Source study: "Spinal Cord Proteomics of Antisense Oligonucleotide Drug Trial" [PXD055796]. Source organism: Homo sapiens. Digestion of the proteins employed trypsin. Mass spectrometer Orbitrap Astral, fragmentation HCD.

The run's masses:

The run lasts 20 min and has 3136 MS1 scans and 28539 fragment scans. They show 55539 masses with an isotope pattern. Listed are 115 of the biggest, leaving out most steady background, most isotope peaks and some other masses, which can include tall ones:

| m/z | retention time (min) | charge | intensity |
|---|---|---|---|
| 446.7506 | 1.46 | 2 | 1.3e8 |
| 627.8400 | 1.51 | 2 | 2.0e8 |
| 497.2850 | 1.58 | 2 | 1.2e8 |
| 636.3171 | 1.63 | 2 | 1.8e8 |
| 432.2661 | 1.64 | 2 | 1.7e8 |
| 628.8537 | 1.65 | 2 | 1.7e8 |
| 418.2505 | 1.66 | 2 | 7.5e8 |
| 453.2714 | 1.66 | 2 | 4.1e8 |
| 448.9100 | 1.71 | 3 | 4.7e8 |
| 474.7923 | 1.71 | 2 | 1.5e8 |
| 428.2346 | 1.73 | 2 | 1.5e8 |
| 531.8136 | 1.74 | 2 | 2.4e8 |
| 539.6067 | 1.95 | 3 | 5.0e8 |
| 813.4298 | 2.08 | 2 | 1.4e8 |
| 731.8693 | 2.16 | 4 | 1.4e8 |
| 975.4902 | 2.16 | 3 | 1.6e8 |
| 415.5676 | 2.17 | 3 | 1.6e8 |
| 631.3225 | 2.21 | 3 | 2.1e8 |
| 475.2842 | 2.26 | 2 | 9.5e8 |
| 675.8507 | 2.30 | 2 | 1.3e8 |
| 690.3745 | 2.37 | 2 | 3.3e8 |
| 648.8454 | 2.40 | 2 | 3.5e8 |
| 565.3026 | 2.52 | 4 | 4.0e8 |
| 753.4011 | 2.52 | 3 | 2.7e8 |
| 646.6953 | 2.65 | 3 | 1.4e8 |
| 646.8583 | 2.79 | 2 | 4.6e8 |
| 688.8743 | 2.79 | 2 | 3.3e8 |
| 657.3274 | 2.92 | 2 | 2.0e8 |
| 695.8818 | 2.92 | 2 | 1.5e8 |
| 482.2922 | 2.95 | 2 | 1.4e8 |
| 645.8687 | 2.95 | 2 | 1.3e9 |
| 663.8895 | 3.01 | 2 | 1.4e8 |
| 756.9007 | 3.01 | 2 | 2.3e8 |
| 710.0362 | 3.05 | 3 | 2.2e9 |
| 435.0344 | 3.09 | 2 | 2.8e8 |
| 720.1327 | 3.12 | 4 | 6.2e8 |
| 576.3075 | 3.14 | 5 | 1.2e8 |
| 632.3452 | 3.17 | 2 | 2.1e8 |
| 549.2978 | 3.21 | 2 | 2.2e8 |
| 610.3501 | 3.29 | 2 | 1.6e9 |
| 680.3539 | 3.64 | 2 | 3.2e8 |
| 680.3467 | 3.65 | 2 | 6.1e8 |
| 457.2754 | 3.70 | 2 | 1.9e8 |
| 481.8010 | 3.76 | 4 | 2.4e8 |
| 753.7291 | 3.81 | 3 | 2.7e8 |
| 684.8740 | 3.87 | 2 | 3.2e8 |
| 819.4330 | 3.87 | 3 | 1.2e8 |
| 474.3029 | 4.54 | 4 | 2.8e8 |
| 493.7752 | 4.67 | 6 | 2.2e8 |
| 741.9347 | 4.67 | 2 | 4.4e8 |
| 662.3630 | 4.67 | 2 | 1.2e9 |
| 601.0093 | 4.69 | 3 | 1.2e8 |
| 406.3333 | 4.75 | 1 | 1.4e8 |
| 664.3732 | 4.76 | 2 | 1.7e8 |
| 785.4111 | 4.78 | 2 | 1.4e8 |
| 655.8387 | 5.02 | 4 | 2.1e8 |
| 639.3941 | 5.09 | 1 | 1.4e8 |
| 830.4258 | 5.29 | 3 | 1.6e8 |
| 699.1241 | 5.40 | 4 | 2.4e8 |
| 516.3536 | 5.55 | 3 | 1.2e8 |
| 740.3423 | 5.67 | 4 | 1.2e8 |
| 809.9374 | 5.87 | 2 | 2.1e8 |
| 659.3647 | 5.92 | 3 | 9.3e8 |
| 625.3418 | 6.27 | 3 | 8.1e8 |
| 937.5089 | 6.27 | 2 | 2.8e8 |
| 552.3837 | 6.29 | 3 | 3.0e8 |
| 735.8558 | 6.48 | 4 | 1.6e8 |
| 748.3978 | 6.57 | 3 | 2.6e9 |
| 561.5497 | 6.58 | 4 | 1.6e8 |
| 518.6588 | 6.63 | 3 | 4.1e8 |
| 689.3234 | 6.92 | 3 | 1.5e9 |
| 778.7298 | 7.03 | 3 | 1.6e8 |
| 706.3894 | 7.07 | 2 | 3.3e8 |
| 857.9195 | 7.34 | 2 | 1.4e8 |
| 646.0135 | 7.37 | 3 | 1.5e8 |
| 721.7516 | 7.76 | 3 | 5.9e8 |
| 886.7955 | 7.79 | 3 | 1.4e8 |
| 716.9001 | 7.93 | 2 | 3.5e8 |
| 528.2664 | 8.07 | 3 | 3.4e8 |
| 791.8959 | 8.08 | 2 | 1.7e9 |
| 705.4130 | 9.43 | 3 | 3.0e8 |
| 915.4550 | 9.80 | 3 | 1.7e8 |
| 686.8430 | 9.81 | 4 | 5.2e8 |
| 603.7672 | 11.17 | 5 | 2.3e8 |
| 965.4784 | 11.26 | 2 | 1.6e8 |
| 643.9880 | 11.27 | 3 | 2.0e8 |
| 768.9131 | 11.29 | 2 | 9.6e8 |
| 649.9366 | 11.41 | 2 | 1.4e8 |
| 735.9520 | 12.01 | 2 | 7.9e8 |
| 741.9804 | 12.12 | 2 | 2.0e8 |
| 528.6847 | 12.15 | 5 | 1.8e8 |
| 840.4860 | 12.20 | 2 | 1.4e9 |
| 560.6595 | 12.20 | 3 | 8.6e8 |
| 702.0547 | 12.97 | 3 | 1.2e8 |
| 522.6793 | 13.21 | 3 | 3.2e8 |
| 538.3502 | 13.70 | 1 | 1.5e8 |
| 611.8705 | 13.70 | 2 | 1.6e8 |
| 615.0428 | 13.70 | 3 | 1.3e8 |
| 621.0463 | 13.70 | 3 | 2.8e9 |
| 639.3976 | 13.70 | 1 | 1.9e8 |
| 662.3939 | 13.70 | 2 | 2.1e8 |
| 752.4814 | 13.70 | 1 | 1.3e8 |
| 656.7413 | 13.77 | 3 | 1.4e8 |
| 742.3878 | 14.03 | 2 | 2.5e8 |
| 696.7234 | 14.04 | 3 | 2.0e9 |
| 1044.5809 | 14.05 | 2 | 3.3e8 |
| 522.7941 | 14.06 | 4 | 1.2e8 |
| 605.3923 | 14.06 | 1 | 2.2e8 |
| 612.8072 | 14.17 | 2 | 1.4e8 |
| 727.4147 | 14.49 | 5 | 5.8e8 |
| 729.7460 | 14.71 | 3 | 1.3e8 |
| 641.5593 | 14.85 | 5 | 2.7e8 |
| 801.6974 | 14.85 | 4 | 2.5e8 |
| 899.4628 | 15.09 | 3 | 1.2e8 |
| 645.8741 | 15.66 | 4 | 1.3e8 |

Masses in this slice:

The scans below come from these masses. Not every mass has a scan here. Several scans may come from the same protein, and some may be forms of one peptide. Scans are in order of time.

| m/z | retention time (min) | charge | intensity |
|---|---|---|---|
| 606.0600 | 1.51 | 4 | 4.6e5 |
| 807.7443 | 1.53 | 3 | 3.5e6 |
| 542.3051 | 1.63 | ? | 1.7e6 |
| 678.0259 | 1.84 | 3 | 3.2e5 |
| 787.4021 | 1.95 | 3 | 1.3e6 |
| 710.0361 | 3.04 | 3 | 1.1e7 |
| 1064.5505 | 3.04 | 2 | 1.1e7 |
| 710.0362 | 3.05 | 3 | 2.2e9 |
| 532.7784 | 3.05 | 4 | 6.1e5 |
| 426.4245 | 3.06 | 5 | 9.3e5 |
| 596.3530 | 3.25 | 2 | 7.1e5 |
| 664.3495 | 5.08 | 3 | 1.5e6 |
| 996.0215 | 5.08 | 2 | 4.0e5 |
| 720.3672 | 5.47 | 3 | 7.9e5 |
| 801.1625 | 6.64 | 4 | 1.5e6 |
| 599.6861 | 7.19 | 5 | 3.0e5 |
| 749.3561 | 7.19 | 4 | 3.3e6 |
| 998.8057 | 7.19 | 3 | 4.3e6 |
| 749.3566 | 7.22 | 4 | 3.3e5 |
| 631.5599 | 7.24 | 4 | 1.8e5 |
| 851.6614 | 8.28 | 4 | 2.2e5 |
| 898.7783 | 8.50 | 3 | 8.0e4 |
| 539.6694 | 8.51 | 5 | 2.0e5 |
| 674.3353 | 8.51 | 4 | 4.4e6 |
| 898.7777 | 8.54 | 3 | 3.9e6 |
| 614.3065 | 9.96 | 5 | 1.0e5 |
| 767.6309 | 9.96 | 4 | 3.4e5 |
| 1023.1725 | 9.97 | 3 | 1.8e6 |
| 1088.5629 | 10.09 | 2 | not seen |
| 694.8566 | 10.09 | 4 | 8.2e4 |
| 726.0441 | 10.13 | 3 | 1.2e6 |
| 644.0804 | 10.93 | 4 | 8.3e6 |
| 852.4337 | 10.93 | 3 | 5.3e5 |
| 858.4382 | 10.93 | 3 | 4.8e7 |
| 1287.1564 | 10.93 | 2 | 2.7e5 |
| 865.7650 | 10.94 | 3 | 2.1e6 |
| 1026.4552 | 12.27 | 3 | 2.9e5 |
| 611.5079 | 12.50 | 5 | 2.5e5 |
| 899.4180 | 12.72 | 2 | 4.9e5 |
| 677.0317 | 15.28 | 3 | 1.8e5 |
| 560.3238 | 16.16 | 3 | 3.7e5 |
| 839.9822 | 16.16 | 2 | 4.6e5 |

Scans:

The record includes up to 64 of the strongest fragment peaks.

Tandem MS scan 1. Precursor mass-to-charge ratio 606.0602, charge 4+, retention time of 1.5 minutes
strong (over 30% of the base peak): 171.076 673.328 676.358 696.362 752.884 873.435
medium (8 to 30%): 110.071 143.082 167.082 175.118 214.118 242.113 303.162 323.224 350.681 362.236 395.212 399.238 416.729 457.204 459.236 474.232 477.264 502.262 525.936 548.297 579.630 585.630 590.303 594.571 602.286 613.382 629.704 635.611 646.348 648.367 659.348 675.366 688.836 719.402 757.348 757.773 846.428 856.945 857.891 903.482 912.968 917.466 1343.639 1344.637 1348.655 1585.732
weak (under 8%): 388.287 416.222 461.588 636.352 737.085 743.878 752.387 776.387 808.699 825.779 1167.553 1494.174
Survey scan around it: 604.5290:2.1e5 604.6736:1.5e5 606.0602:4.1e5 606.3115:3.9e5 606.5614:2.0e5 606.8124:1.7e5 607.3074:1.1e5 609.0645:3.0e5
Call: (+304.21)-GDAGAP(+15.99)GAP(+15.99)GGK(+304.21)GDAGAP(+15.99)GER - likely
Protein: Collagen alpha-1(III) chain (COL3A1, P02461), if the peptide is right
Annotated peaks: 752.884 -> y13++, 676.358 -> b5, 171.076 -> P(+15.99)G internal, 873.435 -> y16++, 696.362 -> y12++, 673.328 -> y7, 648.367 -> a5, 502.262 -> y13+++, 242.113 -> GAP(+15.99) internal, 143.082 -> P(+15.99)G-CO internal, 846.428 -> b7, 474.232 -> y4, 477.264 -> b2, 457.204 -> y4-NH3, 525.936 -> y14+++, 175.118 -> y1, 362.236 -> b1, 602.286 -> y6, 917.466 -> b8, 548.297 -> b3, 659.348 -> y11-NH3++, 743.878 -> y13-H2O++

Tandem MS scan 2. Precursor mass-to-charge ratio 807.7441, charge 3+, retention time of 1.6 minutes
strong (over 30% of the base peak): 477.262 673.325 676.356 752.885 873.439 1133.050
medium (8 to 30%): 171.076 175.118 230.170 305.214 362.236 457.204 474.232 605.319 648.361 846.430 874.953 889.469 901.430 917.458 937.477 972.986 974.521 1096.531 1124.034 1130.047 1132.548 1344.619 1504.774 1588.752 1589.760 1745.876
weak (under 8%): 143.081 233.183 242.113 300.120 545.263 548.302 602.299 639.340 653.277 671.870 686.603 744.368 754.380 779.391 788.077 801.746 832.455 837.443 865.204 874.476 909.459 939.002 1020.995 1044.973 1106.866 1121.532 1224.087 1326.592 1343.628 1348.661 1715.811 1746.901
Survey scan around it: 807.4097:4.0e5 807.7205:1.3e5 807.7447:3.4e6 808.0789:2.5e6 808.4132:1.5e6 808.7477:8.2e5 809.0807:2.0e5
Call: (+304.21)-GDAGAP(+15.99)GAP(+15.99)GGK(+304.21)GDAGAP(+15.99)GER - likely
Protein: Collagen alpha-1(III) chain (COL3A1, P02461), if the peptide is right
Annotated peaks: 673.325 -> y7, 676.356 -> b5, 477.262 -> b2, 873.439 -> y16++, 752.885 -> y13++, 175.118 -> y1, 1504.774 -> y13, 874.953 -> b14++, 972.986 -> y19++, 917.458 -> b8, 1745.876 -> y16, 648.361 -> a5, 605.319 -> b4, 474.232 -> y4, 457.204 -> y4-NH3, 846.430 -> b7, 889.469 -> a8, 305.214 -> tag ion, 171.076 -> P(+15.99)G internal, 937.477 -> y18++, 362.236 -> b1, 974.521 -> b17++, 639.340 -> y10++, 242.113 -> GAP(+15.99) internal, 801.746 -> precursor-H2O+++, 602.299 -> y6, 143.081 -> P(+15.99)G-CO internal, 939.002 -> b16++, 545.263 -> y5, 548.302 -> b3, 779.391 -> y14-H2O++, 744.368 -> y13-NH3++, 300.120 -> P(+15.99)GE internal

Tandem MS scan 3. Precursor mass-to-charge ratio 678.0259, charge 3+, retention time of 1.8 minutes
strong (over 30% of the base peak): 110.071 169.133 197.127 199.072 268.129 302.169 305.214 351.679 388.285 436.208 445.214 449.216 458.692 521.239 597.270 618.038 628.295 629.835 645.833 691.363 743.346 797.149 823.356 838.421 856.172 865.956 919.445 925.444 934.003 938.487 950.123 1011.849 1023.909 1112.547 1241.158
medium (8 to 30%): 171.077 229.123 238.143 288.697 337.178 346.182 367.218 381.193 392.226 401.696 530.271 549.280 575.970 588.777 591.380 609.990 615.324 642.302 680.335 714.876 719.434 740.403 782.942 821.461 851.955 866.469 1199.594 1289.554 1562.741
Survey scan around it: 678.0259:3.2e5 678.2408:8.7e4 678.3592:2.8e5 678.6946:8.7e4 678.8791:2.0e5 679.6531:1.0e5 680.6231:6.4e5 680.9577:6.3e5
Call: (+304.21)-ESSTESSQSAK(+304.21)PVS - long shot
Protein: Chloride channel CLIC-like protein 1 (CLCC1, Q96S66), if the peptide is right
Annotated peaks: 925.444 -> b6, 865.956 -> b11++, 305.214 -> tag ion, 838.421 -> b5, 691.363 -> b4-H2O, 302.169 -> y3

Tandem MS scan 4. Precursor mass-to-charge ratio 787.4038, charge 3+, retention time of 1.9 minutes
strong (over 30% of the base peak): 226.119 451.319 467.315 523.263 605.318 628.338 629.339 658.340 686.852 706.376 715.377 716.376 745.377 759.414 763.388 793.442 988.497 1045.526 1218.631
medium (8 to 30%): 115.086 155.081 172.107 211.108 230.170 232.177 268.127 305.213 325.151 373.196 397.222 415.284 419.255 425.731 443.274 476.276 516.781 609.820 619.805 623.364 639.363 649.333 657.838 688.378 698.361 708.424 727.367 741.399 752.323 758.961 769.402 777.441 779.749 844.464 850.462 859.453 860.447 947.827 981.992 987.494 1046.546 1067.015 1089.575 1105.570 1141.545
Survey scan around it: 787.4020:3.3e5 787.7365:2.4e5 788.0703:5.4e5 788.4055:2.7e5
Call: (+304.21)-NGETGPQGPP(+15.99)GPTGP(+15.99)GGDK(+304.21) - likely
Protein: Collagen alpha-1(III) chain (COL3A1, P02461), if the peptide is right
Annotated peaks: 658.340 -> y11++, 1045.526 -> b8, 763.388 -> b5, 793.442 -> y5, 1218.631 -> y10, 605.318 -> b3, 988.497 -> b7, 686.852 -> y12++, 226.119 -> PQ internal, 745.377 -> b5-H2O, 706.376 -> b4, 451.319 -> y1, 609.820 -> y10++, 850.462 -> y6, 155.081 -> GP internal, 397.222 -> y5++, 268.127 -> GPP(+15.99) internal, 623.364 -> y3, 305.213 -> tag ion, 325.151 -> GPP(+15.99)G internal, 419.255 -> b1, 476.276 -> b2, 211.108 -> PP(+15.99) internal, 649.333 -> y11-H2O++, 860.447 -> b6, 1105.570 -> y9, 425.731 -> y6++

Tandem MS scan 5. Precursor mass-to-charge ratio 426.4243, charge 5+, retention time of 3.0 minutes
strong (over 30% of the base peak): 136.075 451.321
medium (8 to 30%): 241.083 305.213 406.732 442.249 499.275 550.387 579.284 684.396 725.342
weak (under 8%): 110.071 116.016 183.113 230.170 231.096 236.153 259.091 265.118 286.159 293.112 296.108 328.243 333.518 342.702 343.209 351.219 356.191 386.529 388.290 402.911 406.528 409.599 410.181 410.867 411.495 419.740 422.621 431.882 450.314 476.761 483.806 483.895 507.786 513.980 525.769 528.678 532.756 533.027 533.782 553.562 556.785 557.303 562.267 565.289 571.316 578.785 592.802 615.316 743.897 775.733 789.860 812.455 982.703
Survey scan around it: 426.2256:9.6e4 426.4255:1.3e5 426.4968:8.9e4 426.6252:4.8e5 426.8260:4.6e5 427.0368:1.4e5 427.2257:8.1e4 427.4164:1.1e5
Call: (+304.21)-HELQANC(+57.02)YEEVK(+304.21) - near certain
Protein: Cofilin-1 (CFL1, P23528)
Annotated peaks: 451.321 -> y1, 136.075 -> immonium Y, 406.732 -> b4++, 579.284 -> b7++, 499.275 -> b6++, 442.249 -> b5++, 550.387 -> y2, 725.342 -> b9++, 241.083 -> EE-H2O internal, 305.213 -> tag ion, 684.396 -> b3, 286.159 -> b2++, 789.860 -> b10++, 110.071 -> immonium H, 571.316 -> b2, 342.702 -> b3++, 812.455 -> b4, 259.091 -> EE internal, 293.112 -> YE internal, 265.118 -> YE-CO internal, 231.096 -> EE-CO internal

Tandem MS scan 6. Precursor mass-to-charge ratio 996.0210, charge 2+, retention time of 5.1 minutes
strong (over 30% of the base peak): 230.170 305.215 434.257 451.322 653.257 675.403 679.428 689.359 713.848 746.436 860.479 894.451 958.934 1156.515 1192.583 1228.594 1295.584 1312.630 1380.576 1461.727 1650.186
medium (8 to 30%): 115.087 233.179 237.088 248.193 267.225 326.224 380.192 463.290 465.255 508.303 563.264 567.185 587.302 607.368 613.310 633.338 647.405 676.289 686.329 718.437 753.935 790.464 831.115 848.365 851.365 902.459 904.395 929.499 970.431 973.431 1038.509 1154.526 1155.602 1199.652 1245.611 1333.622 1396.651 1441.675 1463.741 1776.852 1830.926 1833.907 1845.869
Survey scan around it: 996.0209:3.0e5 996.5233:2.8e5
Against scan 5, this peptide measures about 137.06 Da lighter. Shared peaks include that scan's y1. Moved by the same mass: that scan's b2 to 434.257 (b1 here), b4 to 675.403 (b3 here).
Call: (+304.21)-ELQANC(+57.02)YEEVK(+304.21) - near certain
Protein: Cofilin-1 (CFL1, P23528)
Annotated peaks: 434.257 -> b1, 451.322 -> y1, 675.403 -> b3, 1295.584 -> b8-NH3, 746.436 -> b4, 305.215 -> tag ion, 679.428 -> y3, 860.479 -> b5, 1228.594 -> y7-NH3, 713.848 -> y9-H2O++, 1312.630 -> b8, 1441.675 -> b9, 567.185 -> NC(+57.02)YE internal, 790.464 -> y4-H2O, 718.437 -> a4, 1245.611 -> y7, 647.405 -> a3

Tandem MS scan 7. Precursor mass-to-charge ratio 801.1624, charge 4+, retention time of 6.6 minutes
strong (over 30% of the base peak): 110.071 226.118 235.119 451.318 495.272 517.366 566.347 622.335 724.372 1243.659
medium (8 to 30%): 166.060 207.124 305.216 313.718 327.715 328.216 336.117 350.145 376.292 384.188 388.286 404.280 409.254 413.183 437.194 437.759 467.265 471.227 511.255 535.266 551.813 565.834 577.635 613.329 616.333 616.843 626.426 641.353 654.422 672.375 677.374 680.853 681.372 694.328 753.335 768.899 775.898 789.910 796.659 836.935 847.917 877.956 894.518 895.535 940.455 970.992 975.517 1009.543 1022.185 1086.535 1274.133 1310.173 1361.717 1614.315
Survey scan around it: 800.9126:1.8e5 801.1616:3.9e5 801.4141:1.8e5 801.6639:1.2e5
Call: (+304.21)-VLHYGDLEESPQGEVPHDSLQDK(+304.21) at M+1 - near certain
Protein: Engulfment and cell motility protein 1 (ELMO1, Q92556)
Annotated peaks: 495.272 -> b6++, 517.366 -> b2, 110.071 -> immonium H, 724.372 -> b10++, 226.118 -> PQ internal, 451.318 -> y1, 235.119 -> PH internal, 1243.659 -> y8, 622.335 -> y8++, 566.347 -> y2, 616.333 -> b8++, 1009.543 -> y6, 404.280 -> b1, 305.216 -> tag ion, 654.422 -> b3, 613.329 -> y8-H2O++, 551.813 -> b7++, 328.216 -> b3++ iso1, 680.853 -> b9++, 836.935 -> b12++, 677.374 -> y3-NH3, 327.715 -> b3++, 376.292 -> a1, 970.992 -> b15-NH3++, 336.117 -> YGD internal, 409.254 -> b4++, 796.659 -> precursor-NH3++++, 437.759 -> b5++, 1274.133 -> y20++, 350.145 -> PHD internal, 894.518 -> y5, 626.426 -> a3, 207.124 -> PH-CO internal

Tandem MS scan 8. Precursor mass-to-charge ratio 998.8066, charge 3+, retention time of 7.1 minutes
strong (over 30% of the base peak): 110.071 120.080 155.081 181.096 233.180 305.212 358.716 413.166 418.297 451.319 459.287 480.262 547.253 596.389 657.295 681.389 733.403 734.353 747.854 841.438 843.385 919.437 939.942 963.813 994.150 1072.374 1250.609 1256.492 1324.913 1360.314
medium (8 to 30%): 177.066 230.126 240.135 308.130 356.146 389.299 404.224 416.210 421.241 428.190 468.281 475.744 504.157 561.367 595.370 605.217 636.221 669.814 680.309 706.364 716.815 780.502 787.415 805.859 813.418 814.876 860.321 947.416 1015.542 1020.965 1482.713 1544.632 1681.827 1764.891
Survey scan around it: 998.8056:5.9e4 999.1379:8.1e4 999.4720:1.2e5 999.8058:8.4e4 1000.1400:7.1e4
Call: (+304.21)-ATFGC(+57.02)HDGYSLDGPEEIEC(+57.02)TK(+304.21) - very likely
Protein: Beta-2-glycoprotein 1 (APOH, P02749)
Annotated peaks: 841.438 -> y4, 657.295 -> b9++, 110.071 -> immonium H, 547.253 -> b7++, 120.080 -> immonium F, 459.287 -> b2-H2O, 843.385 -> b13++, 451.319 -> y1, 413.166 -> GPEE internal, 305.212 -> tag ion, 681.389 -> b4, 814.876 -> b12++, 947.416 -> b15-H2O++, 1681.827 -> y12, 805.859 -> b12-H2O++, 356.146 -> PEE internal, 1020.965 -> b16++

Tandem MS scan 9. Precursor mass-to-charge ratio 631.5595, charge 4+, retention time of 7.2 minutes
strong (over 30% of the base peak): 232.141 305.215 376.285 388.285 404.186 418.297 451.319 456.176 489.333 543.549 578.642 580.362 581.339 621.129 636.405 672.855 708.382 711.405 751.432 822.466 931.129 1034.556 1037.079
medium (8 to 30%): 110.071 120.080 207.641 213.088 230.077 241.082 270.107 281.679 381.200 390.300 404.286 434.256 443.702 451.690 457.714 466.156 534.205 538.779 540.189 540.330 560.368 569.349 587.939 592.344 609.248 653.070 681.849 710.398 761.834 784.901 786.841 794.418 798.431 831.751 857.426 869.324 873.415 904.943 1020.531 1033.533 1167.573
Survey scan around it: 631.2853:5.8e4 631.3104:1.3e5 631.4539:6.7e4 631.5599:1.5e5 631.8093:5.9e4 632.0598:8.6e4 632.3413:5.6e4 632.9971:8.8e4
Call: (+304.21)-IAFDAESEPNN(+0.98)SSGSMEK(+304.21) at M+1 - toss-up or (+304.21)-IAFDAESEPN(+0.98)NSSGSMEK(+304.21) at M+1 - toss-up
Protein: Engulfment and cell motility protein 1 (ELMO1, Q92556)
Annotated peaks under the best match: 489.333 -> b2, 451.319 -> y1, 751.432 -> b4, 418.297 -> b1, 636.405 -> b3, 580.362 -> y2, 305.215 -> tag ion, 711.405 -> y3, 822.466 -> b5, 798.431 -> y4, 1167.573 -> b8, 1020.531 -> b7-H2O, 120.080 -> immonium F, 390.300 -> a1, 281.679 -> y2-H2O++

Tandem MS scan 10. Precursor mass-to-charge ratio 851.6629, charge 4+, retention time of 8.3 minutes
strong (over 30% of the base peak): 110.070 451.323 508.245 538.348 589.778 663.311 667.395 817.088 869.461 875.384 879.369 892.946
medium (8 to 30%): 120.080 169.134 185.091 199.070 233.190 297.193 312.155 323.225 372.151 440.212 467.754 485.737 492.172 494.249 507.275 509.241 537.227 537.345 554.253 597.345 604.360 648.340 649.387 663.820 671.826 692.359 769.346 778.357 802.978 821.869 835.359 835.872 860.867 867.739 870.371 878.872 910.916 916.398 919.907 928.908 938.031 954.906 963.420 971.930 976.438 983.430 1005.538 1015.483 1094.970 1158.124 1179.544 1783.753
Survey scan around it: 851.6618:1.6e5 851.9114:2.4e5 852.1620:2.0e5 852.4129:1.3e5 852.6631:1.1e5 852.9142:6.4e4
Call: (+304.21)-DSGQWHYFDDNSVSPVNENQIESK(+304.21) - near certain
Protein: Ubiquitin carboxyl-terminal hydrolase 11 (USP11, P51784)
Annotated peaks: 667.395 -> y3, 110.070 -> immonium H, 589.778 -> b7++, 538.348 -> y2, 663.311 -> b8++, 508.245 -> b6++, 879.369 -> b12++ iso1, 451.323 -> y1, 835.359 -> b11++, 878.872 -> b12++, 1015.483 -> b6, 649.387 -> y3-H2O, 440.212 -> PVNE internal, 971.930 -> b14++, 963.420 -> b14-NH3++, 870.371 -> b12-NH3++, 185.091 -> SP internal, 769.346 -> b10-H2O++, 507.275 -> b2, 919.907 -> b13-NH3++, 120.080 -> immonium F, 1005.538 -> y6-NH3, 554.253 -> PVNEN internal, 492.172 -> FDDN internal, 692.359 -> b4, 372.151 -> ENQ internal

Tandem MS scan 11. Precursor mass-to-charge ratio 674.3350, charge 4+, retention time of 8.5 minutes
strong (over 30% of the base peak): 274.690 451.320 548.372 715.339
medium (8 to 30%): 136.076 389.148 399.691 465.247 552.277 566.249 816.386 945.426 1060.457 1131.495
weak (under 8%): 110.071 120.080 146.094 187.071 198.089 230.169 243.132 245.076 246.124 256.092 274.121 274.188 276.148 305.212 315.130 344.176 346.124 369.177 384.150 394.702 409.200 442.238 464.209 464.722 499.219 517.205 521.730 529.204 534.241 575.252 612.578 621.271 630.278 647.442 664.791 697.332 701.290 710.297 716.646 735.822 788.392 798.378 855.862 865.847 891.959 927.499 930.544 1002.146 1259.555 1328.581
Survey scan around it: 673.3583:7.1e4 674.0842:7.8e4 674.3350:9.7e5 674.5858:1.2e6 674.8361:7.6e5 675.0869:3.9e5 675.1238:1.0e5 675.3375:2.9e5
Call: (+304.21)-C(+57.02)SYTEDAQC(+57.02)IDGTIEVPK(+304.21) - near certain
Protein: Beta-2-glycoprotein 1 (APOH, P02749)
Annotated peaks: 548.372 -> y2, 274.690 -> y2++, 451.320 -> y1, 715.339 -> b3, 1060.457 -> b6, 1131.495 -> b7, 552.277 -> b2, 816.386 -> b4, 136.076 -> immonium Y, 465.247 -> b1, 389.148 -> C(+57.02)ID internal, 945.426 -> b5, 346.124 -> TED internal, 647.442 -> y3, 305.212 -> tag ion, 798.378 -> b4-H2O, 243.132 -> IE internal, 1259.555 -> b8, 274.121 -> C(+57.02)I internal, 245.076 -> ED internal, 315.130 -> DAQ internal, 788.392 -> a4, 517.205 -> QC(+57.02)ID internal, 187.071 -> DA internal, 697.332 -> b3-H2O

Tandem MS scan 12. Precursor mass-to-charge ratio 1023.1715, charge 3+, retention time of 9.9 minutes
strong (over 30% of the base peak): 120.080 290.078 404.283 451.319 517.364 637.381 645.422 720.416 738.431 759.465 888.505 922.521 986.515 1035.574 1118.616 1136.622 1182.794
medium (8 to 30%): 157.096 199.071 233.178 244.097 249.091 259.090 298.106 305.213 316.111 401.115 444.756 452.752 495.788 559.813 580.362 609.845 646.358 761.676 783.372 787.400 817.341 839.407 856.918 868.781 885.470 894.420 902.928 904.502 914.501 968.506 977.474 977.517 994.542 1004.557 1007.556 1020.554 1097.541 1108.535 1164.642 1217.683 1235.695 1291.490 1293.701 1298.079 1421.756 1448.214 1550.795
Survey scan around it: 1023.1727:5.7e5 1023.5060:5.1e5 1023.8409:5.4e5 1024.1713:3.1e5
Call: (+304.21)-VIQNEFTVGEEC(+57.02)ELETM(+15.99)TGEK(+304.21) - near certain
Protein: Fatty acid-binding protein, liver (FABP1, P07148) (or a close relative)
Annotated peaks: 517.364 -> b2, 637.381 -> y3, 888.505 -> b5, 404.283 -> b1, 1136.622 -> b7, 720.416 -> y4-H2O, 1035.574 -> b6, 120.080 -> immonium F, 759.465 -> b4, 451.319 -> y1, 986.515 -> y6, 738.431 -> y4, 290.078 -> EC(+57.02) internal, 645.422 -> b3, 1118.616 -> b7-H2O, 580.362 -> y2, 1097.541 -> y7-H2O, 1217.683 -> b8-H2O, 249.091 -> TM(+15.99) internal, 305.213 -> tag ion, 1164.642 -> y8-CH4SO, 1235.695 -> b8, 1550.795 -> b11, 885.470 -> y5, 259.090 -> EE internal, 157.096 -> VG internal, 316.111 -> GEE internal, 968.506 -> y6-H2O, 1421.756 -> b10

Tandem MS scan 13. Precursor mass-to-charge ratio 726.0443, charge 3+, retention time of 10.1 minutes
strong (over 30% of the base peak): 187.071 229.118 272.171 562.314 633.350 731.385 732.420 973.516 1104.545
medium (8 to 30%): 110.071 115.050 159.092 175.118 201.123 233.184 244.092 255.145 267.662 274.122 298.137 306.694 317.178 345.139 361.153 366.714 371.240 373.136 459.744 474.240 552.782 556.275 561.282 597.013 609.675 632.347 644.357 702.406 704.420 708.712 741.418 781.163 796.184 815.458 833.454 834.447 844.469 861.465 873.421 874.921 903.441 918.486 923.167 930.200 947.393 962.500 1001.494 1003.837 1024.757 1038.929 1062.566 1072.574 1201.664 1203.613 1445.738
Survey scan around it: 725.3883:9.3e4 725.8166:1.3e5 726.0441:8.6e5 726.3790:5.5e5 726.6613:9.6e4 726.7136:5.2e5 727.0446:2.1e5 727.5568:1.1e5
Call: (+304.21)-EQAVEGGEVELSC(+57.02)LVPR - near certain
Protein: Cell adhesion molecule 4 (CADM4, Q8NFZ8)
Annotated peaks: 272.171 -> y2, 633.350 -> b3, 973.516 -> y8, 732.420 -> b4, 562.314 -> b2, 1104.545 -> b8, 731.385 -> y6, 187.071 -> EG internal, 229.118 -> VE internal, 371.240 -> y3, 175.118 -> y1, 861.465 -> b5, 644.357 -> y5, 244.092 -> EGG internal, 1072.574 -> y9, 255.145 -> y2-NH3, 361.153 -> LSC(+57.02) internal, 918.486 -> b6, 844.469 -> y7, 115.050 -> GG internal, 274.122 -> C(+57.02)L internal, 1203.613 -> b9, 201.123 -> LS internal, 1445.738 -> b11, 704.420 -> a4, 474.240 -> LSC(+57.02)L internal, 373.136 -> EGGE internal

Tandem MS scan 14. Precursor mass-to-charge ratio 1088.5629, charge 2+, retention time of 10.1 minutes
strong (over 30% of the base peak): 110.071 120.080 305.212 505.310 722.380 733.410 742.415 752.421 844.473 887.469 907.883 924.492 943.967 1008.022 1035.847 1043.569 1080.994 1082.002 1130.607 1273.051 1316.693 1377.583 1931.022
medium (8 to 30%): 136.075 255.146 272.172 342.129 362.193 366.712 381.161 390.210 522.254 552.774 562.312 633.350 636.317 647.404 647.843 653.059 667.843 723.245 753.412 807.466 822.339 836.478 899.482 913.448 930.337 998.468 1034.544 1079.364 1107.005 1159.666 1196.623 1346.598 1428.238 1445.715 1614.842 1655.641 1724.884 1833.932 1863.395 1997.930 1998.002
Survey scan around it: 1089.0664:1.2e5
Same neutral mass as scan 13, at another charge and at about the same time. The peaks in common include scan 13's b2, b3, y2 and y7.
Call: (+304.21)-EQAVEGGEVELSC(+57.02)LVPR - very likely
Protein: Cell adhesion molecule 4 (CADM4, Q8NFZ8)
Annotated peaks: 305.212 -> tag ion, 844.473 -> y7, 1724.884 -> y16-H2O, 633.350 -> b3, 272.172 -> y2, 1614.842 -> y15, 255.146 -> y2-NH3, 562.312 -> b2

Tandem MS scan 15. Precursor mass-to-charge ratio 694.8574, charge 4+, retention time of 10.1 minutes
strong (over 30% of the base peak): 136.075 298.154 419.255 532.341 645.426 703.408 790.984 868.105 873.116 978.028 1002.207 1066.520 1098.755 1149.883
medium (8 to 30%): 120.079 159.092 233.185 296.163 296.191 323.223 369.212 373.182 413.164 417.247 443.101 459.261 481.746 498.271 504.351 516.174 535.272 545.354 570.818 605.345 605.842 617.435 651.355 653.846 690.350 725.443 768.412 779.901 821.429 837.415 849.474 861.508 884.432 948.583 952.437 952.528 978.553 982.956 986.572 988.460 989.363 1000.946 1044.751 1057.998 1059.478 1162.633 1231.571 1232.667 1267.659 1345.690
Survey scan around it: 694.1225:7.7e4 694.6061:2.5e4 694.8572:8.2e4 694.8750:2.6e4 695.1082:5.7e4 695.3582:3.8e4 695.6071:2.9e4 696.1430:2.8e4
Call: (+304.21)-NLLIDDDDDFSTIRDDTGK(+304.21) - very likely
Protein: Ubiquitin carboxyl-terminal hydrolase 40 (USP40, Q9NVE5)
Annotated peaks: 645.426 -> b3, 532.341 -> b2, 419.255 -> b1, 1066.520 -> y16++, 1000.946 -> y15-H2O++, 498.271 -> y6++, 605.842 -> y8++ iso1, 605.345 -> y8++, 617.435 -> a3, 952.437 -> y14++, 821.429 -> y5-H2O, 779.901 -> y11++, 120.079 -> immonium F, 296.191 -> y3-H2O++, 1057.998 -> y16-NH3++, 837.415 -> y12++, 504.351 -> a2, 690.350 -> precursor-H2O++++

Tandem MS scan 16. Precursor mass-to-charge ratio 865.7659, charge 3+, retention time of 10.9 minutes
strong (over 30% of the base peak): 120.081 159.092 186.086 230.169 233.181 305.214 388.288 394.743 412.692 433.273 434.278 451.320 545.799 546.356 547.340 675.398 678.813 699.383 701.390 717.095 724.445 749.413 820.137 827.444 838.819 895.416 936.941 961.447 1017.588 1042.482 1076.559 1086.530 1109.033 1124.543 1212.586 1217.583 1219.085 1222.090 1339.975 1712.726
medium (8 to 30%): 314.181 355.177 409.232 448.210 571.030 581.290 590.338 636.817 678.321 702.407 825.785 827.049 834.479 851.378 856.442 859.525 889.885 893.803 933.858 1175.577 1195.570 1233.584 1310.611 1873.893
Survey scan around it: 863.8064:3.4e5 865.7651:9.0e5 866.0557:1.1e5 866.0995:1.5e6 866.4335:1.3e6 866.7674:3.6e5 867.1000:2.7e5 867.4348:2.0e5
Call: (+304.21)-QLELAC(+57.02)ETQEEVDSWK(+304.21) with a sodium ion in place of a proton (+21.982 Da) (unlocalised) - toss-up
Protein: Dynamin-1 (DNM1, Q05193), if the peptide is right
Annotated peaks: 305.214 -> tag ion, 451.320 -> y1, 895.416 -> y12-H2O++, 159.092 -> immonium W, 433.273 -> b1, 724.445 -> y3, 675.398 -> b3, 546.356 -> b2, 859.525 -> b5

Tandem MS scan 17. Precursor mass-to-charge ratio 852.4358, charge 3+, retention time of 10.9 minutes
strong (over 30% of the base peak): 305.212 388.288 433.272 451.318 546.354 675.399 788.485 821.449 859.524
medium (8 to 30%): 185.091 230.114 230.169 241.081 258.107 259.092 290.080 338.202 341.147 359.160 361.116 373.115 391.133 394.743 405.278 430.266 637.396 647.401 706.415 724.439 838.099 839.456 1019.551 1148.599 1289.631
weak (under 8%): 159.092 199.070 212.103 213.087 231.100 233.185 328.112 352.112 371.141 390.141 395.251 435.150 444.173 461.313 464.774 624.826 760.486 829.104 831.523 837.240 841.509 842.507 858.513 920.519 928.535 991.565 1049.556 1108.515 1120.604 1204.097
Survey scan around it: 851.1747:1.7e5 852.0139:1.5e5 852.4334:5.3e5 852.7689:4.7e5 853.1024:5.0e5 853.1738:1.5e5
Call: (+304.21)-QLELAC(+57.02)ETQEEVD(-18.01)SWK(+304.21) - likely or (+304.21)-QLELAC(+57.02)ETQEEVDS(-18.01)WK(+304.21) - long shot
The site of the modification is ambiguous.
Protein: Dynamin-1 (DNM1, Q05193)
Annotated peaks under the best match: 675.399 -> b3, 859.524 -> b5, 788.485 -> b4, 451.318 -> y1, 821.449 -> y4, 433.272 -> b1, 305.212 -> tag ion, 546.354 -> b2, 241.081 -> EE-H2O internal, 1148.599 -> b7, 230.114 -> TQ internal, 1019.551 -> b6, 290.080 -> C(+57.02)E internal, 258.107 -> QE internal, 637.396 -> y2, 724.439 -> y3, 647.401 -> a3, 706.415 -> y3-H2O, 259.092 -> EE internal, 405.278 -> a1, 1289.631 -> y8-NH3, 361.116 -> AC(+57.02)E internal, 213.087 -> ET-H2O internal, 920.519 -> y5, 212.103 -> TQ-H2O internal, 231.100 -> ET internal, 1120.604 -> a7, 159.092 -> immonium W, 1049.556 -> y6, 842.507 -> b5-NH3, 831.523 -> a5, 841.509 -> b5-H2O, 760.486 -> a4

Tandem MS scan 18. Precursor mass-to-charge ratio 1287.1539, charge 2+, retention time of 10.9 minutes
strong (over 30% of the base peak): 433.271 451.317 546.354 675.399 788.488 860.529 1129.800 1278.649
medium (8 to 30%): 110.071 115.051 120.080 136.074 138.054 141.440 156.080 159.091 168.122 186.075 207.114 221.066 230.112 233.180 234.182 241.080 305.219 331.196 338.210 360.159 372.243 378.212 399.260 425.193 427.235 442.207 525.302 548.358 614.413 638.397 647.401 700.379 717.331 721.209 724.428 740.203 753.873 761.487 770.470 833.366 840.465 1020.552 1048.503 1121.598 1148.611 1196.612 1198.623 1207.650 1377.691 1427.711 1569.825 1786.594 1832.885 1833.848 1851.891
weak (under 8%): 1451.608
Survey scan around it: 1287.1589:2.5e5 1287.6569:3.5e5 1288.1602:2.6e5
Call: (+304.21)-QLELAC(+57.02)ETQEEVDSWK(+304.21) - near certain
Protein: Dynamin-1 (DNM1, Q05193)
Annotated peaks: 675.399 -> b3, 451.317 -> y1, 788.488 -> b4, 433.271 -> b1, 546.354 -> b2, 1278.649 -> precursor-NH3++, 1377.691 -> b9, 159.091 -> immonium W, 724.428 -> y3, 1196.612 -> y7, 230.112 -> TQ internal, 647.401 -> a3, 770.470 -> b4-H2O

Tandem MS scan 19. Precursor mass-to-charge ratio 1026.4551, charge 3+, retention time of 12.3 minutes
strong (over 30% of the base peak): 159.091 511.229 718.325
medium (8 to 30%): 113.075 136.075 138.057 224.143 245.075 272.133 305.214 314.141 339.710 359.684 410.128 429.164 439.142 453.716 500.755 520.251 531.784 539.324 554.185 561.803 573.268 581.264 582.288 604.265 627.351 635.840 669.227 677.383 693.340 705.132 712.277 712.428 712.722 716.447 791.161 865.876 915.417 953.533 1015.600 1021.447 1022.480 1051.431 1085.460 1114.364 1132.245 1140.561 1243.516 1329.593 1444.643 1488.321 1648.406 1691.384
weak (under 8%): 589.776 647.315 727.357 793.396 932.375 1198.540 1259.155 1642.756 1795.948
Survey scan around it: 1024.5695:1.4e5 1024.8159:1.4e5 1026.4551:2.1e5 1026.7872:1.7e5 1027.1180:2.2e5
Call: (+304.21)-YAHDDDWIDPTDMLNYDAASGTMR - very likely
Protein: Chloride channel CLIC-like protein 1 (CLCC1, Q96S66)
Annotated peaks: 511.229 -> b6++, 159.091 -> immonium W, 718.325 -> b9++, 453.716 -> b5++, 1329.593 -> y12, 1085.460 -> y10, 305.214 -> tag ion, 865.876 -> b12-H2O++, 539.324 -> b2, 1021.447 -> b6, 693.340 -> y7, 604.265 -> b7++, 136.075 -> immonium Y, 1444.643 -> y13, 1198.540 -> y11

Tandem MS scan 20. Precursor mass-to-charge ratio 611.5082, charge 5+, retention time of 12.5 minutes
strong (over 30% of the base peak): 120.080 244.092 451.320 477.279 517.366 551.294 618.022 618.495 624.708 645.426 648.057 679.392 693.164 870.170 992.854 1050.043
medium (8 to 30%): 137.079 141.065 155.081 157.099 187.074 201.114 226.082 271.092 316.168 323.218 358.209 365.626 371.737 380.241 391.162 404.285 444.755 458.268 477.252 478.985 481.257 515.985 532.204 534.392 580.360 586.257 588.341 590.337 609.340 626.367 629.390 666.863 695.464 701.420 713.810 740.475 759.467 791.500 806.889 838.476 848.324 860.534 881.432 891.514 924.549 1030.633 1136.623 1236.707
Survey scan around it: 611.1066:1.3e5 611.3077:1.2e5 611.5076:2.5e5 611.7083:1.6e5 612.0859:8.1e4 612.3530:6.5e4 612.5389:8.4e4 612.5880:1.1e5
Call: (+304.21)-VIQNEFTVGEEC(+57.02)ELETMTGEK(+304.21) at M+2 - very likely
Protein: Fatty acid-binding protein, liver (FABP1, P07148) (or a close relative)
Annotated peaks: 645.426 -> b3, 451.320 -> y1, 517.366 -> b2, 120.080 -> immonium F, 580.360 -> y2, 759.467 -> b4, 477.252 -> y6-NH3++, 404.285 -> b1, 1136.623 -> b7, 532.204 -> EC(+57.02)EL internal, 391.162 -> NEF internal

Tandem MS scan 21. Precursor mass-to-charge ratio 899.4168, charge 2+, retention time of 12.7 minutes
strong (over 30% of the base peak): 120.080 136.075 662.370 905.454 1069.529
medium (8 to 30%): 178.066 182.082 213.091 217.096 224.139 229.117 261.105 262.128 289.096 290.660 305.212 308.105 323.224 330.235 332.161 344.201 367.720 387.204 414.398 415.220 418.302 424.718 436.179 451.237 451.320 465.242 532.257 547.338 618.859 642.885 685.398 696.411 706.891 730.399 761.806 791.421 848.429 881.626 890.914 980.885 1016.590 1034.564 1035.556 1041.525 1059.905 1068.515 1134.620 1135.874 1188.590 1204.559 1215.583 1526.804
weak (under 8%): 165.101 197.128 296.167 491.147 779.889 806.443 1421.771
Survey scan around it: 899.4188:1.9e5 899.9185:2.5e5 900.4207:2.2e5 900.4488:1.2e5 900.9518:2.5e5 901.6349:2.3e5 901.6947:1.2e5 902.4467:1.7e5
Call: (+304.21)-LEDEGGYFC(+57.02)QLY - near certain
Protein: Cell adhesion molecule 4 (CADM4, Q8NFZ8)
Annotated peaks: 136.075 -> immonium Y, 905.454 -> b6, 120.080 -> immonium F, 662.370 -> b3, 1068.515 -> b7, 305.212 -> tag ion, 890.914 -> precursor-NH3++, 418.302 -> b1, 182.082 -> y1, 791.421 -> b4, 848.429 -> b5, 1215.583 -> b8, 547.338 -> b2

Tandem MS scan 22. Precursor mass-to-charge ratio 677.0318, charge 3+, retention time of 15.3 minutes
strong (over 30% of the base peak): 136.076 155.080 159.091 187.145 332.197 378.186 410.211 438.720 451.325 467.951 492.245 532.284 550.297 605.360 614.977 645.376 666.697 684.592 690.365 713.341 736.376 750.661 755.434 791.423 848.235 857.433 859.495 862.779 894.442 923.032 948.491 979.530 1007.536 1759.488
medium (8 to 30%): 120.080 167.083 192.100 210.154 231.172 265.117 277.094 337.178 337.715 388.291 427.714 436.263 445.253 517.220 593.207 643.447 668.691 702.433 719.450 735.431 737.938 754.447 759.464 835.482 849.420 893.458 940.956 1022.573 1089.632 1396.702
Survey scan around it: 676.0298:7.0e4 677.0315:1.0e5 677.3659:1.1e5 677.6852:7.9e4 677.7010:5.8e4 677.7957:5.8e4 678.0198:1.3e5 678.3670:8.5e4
Call: (+304.21)-MNWTGLYTLLSGVNR - near certain
Protein: Gap junction beta-1 protein (GJB1, P08034)
Annotated peaks: 532.284 -> y5, 136.076 -> immonium Y, 894.442 -> b5, 645.376 -> y6, 550.297 -> b2, 979.530 -> a6, 859.495 -> y8, 736.376 -> b3, 1007.536 -> b6, 159.091 -> immonium W, 436.263 -> b1, 1022.573 -> y9, 445.253 -> y4

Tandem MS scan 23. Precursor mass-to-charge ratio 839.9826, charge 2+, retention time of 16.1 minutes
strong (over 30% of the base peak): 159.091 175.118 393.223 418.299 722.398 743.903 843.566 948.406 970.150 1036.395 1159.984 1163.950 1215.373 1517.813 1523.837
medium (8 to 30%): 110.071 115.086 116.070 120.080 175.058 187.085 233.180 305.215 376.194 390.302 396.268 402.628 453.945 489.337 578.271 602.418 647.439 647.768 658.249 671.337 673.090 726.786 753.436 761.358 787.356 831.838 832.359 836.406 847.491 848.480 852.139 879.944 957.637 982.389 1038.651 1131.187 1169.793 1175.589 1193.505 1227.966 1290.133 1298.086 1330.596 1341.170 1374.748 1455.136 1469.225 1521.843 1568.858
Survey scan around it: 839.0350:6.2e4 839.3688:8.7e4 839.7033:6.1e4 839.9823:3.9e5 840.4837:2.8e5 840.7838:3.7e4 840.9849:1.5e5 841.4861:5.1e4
Call: (+304.21)-LALIQAWADAFR - near certain
Protein: TOM1-like protein 2 (TOM1L2, Q6ZVM7)
Annotated peaks: 393.223 -> y3, 159.091 -> immonium W, 175.118 -> y1, 418.299 -> b1, 843.566 -> b5, 489.337 -> b2, 120.080 -> immonium F, 602.418 -> b3, 390.302 -> a1, 836.406 -> y7, 305.215 -> tag ion, 376.194 -> y3-NH3

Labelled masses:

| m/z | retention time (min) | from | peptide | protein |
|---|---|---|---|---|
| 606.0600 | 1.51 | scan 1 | (+304.21)-GDAGAP(+15.99)GAP(+15.99)GGK(+304.21)GDAGAP(+15.99)GER (uncertain) | COL3A1, if the peptide is right |
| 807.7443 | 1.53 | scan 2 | (+304.21)-GDAGAP(+15.99)GAP(+15.99)GGK(+304.21)GDAGAP(+15.99)GER (uncertain) | COL3A1, if the peptide is right |
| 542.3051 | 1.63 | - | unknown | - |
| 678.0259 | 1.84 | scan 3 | (+304.21)-ESSTESSQSAK(+304.21)PVS (only a guess) | CLCC1, if the peptide is right |
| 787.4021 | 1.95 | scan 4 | (+304.21)-NGETGPQGPP(+15.99)GPTGP(+15.99)GGDK(+304.21) (uncertain) | COL3A1, if the peptide is right |
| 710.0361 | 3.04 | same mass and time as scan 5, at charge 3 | (+304.21)-HELQANC(+57.02)YEEVK(+304.21) | CFL1 |
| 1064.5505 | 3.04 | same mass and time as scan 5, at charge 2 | (+304.21)-HELQANC(+57.02)YEEVK(+304.21) | CFL1 |
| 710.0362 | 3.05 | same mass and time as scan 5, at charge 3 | (+304.21)-HELQANC(+57.02)YEEVK(+304.21) | CFL1 |
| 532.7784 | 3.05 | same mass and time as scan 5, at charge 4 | (+304.21)-HELQANC(+57.02)YEEVK(+304.21) | CFL1 |
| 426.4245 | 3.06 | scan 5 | (+304.21)-HELQANC(+57.02)YEEVK(+304.21) | CFL1 |
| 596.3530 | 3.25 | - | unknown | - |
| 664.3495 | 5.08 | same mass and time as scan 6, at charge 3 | (+304.21)-ELQANC(+57.02)YEEVK(+304.21) | CFL1 |
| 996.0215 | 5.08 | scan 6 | (+304.21)-ELQANC(+57.02)YEEVK(+304.21) | CFL1 |
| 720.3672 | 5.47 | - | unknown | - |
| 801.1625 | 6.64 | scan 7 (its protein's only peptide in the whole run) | (+304.21)-VLHYGDLEESPQGEVPHDSLQDK(+304.21) at M+1 | ELMO1 (rests on one peptide) |
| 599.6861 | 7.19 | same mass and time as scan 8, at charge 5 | (+304.21)-ATFGC(+57.02)HDGYSLDGPEEIEC(+57.02)TK(+304.21) | APOH |
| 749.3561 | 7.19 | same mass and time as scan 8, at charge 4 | (+304.21)-ATFGC(+57.02)HDGYSLDGPEEIEC(+57.02)TK(+304.21) | APOH |
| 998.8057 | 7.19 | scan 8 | (+304.21)-ATFGC(+57.02)HDGYSLDGPEEIEC(+57.02)TK(+304.21) | APOH |
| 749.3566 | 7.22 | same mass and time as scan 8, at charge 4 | (+304.21)-ATFGC(+57.02)HDGYSLDGPEEIEC(+57.02)TK(+304.21) | APOH |
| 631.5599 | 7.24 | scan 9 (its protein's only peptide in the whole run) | (+304.21)-IAFDAESEPNN(+0.98)SSGSMEK(+304.21) at M+1 (uncertain) | ELMO1 (rests on one peptide) |
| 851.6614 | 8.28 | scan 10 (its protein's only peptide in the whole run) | (+304.21)-DSGQWHYFDDNSVSPVNENQIESK(+304.21) | USP11 (rests on one peptide) |
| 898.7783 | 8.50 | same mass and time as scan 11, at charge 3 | (+304.21)-C(+57.02)SYTEDAQC(+57.02)IDGTIEVPK(+304.21) | APOH |
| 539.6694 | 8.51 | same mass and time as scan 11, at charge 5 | (+304.21)-C(+57.02)SYTEDAQC(+57.02)IDGTIEVPK(+304.21) | APOH |
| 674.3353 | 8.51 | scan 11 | (+304.21)-C(+57.02)SYTEDAQC(+57.02)IDGTIEVPK(+304.21) | APOH |
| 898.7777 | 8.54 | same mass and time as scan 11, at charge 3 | (+304.21)-C(+57.02)SYTEDAQC(+57.02)IDGTIEVPK(+304.21) | APOH |
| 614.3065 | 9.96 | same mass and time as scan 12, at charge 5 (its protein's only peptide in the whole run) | (+304.21)-VIQNEFTVGEEC(+57.02)ELETM(+15.99)TGEK(+304.21) | FABP1 (or a close relative) (rests on one peptide) |
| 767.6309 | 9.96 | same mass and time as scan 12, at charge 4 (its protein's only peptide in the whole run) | (+304.21)-VIQNEFTVGEEC(+57.02)ELETM(+15.99)TGEK(+304.21) | FABP1 (or a close relative) (rests on one peptide) |
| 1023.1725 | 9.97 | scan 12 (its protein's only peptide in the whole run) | (+304.21)-VIQNEFTVGEEC(+57.02)ELETM(+15.99)TGEK(+304.21) | FABP1 (or a close relative) (rests on one peptide) |
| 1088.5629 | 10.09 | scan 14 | (+304.21)-EQAVEGGEVELSC(+57.02)LVPR | CADM4 |
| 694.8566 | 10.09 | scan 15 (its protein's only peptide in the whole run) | (+304.21)-NLLIDDDDDFSTIRDDTGK(+304.21) | USP40 (rests on one peptide) |
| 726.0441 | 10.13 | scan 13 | (+304.21)-EQAVEGGEVELSC(+57.02)LVPR | CADM4 |
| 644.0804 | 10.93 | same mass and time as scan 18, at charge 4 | (+304.21)-QLELAC(+57.02)ETQEEVDSWK(+304.21) | DNM1 |
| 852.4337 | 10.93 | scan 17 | (+304.21)-QLELAC(+57.02)ETQEEVD(-18.01)SWK(+304.21) (site uncertain) | DNM1 |
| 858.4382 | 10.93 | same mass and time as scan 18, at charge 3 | (+304.21)-QLELAC(+57.02)ETQEEVDSWK(+304.21) | DNM1 |
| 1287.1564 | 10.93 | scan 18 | (+304.21)-QLELAC(+57.02)ETQEEVDSWK(+304.21) | DNM1 |
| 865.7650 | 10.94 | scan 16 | (+304.21)-QLELAC(+57.02)ETQEEVDSWK(+304.21) with a sodium ion in place of a proton (+21.982 Da) (unlocalised) (only a guess) | DNM1, if the peptide is right |
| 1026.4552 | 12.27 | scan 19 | (+304.21)-YAHDDDWIDPTDMLNYDAASGTMR | CLCC1 |
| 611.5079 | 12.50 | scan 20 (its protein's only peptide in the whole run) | (+304.21)-VIQNEFTVGEEC(+57.02)ELETMTGEK(+304.21) at M+2 | FABP1 (or a close relative) (rests on one peptide) |
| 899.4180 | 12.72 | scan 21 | (+304.21)-LEDEGGYFC(+57.02)QLY | CADM4 |
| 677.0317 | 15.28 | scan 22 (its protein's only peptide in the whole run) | (+304.21)-MNWTGLYTLLSGVNR | GJB1 (rests on one peptide) |
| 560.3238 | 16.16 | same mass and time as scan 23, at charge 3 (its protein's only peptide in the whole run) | (+304.21)-LALIQAWADAFR | TOM1L2 (rests on one peptide) |
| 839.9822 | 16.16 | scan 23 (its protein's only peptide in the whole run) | (+304.21)-LALIQAWADAFR | TOM1L2 (rests on one peptide) |

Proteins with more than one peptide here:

- Scans 5 and 6: 2 peptides of Cofilin-1 (CFL1, P23528). These scans cover residues 133-144 of its 166 residues.
- Scans 7 and 9: 2 peptides of Engulfment and cell motility protein 1 (ELMO1, Q92556). These scans cover residues 330-347 and 585-607 of its 727 residues.
- Scans 8 and 11: 2 peptides of Beta-2-glycoprotein 1 (APOH, P02749). These scans cover residues 230-250 and 307-324 of its 345 residues.
- Scans 13, 14 and 21: 2 peptides of Cell adhesion molecule 4 (CADM4, Q8NFZ8). These scans cover residues 96-107 and 133-149 of its 388 residues.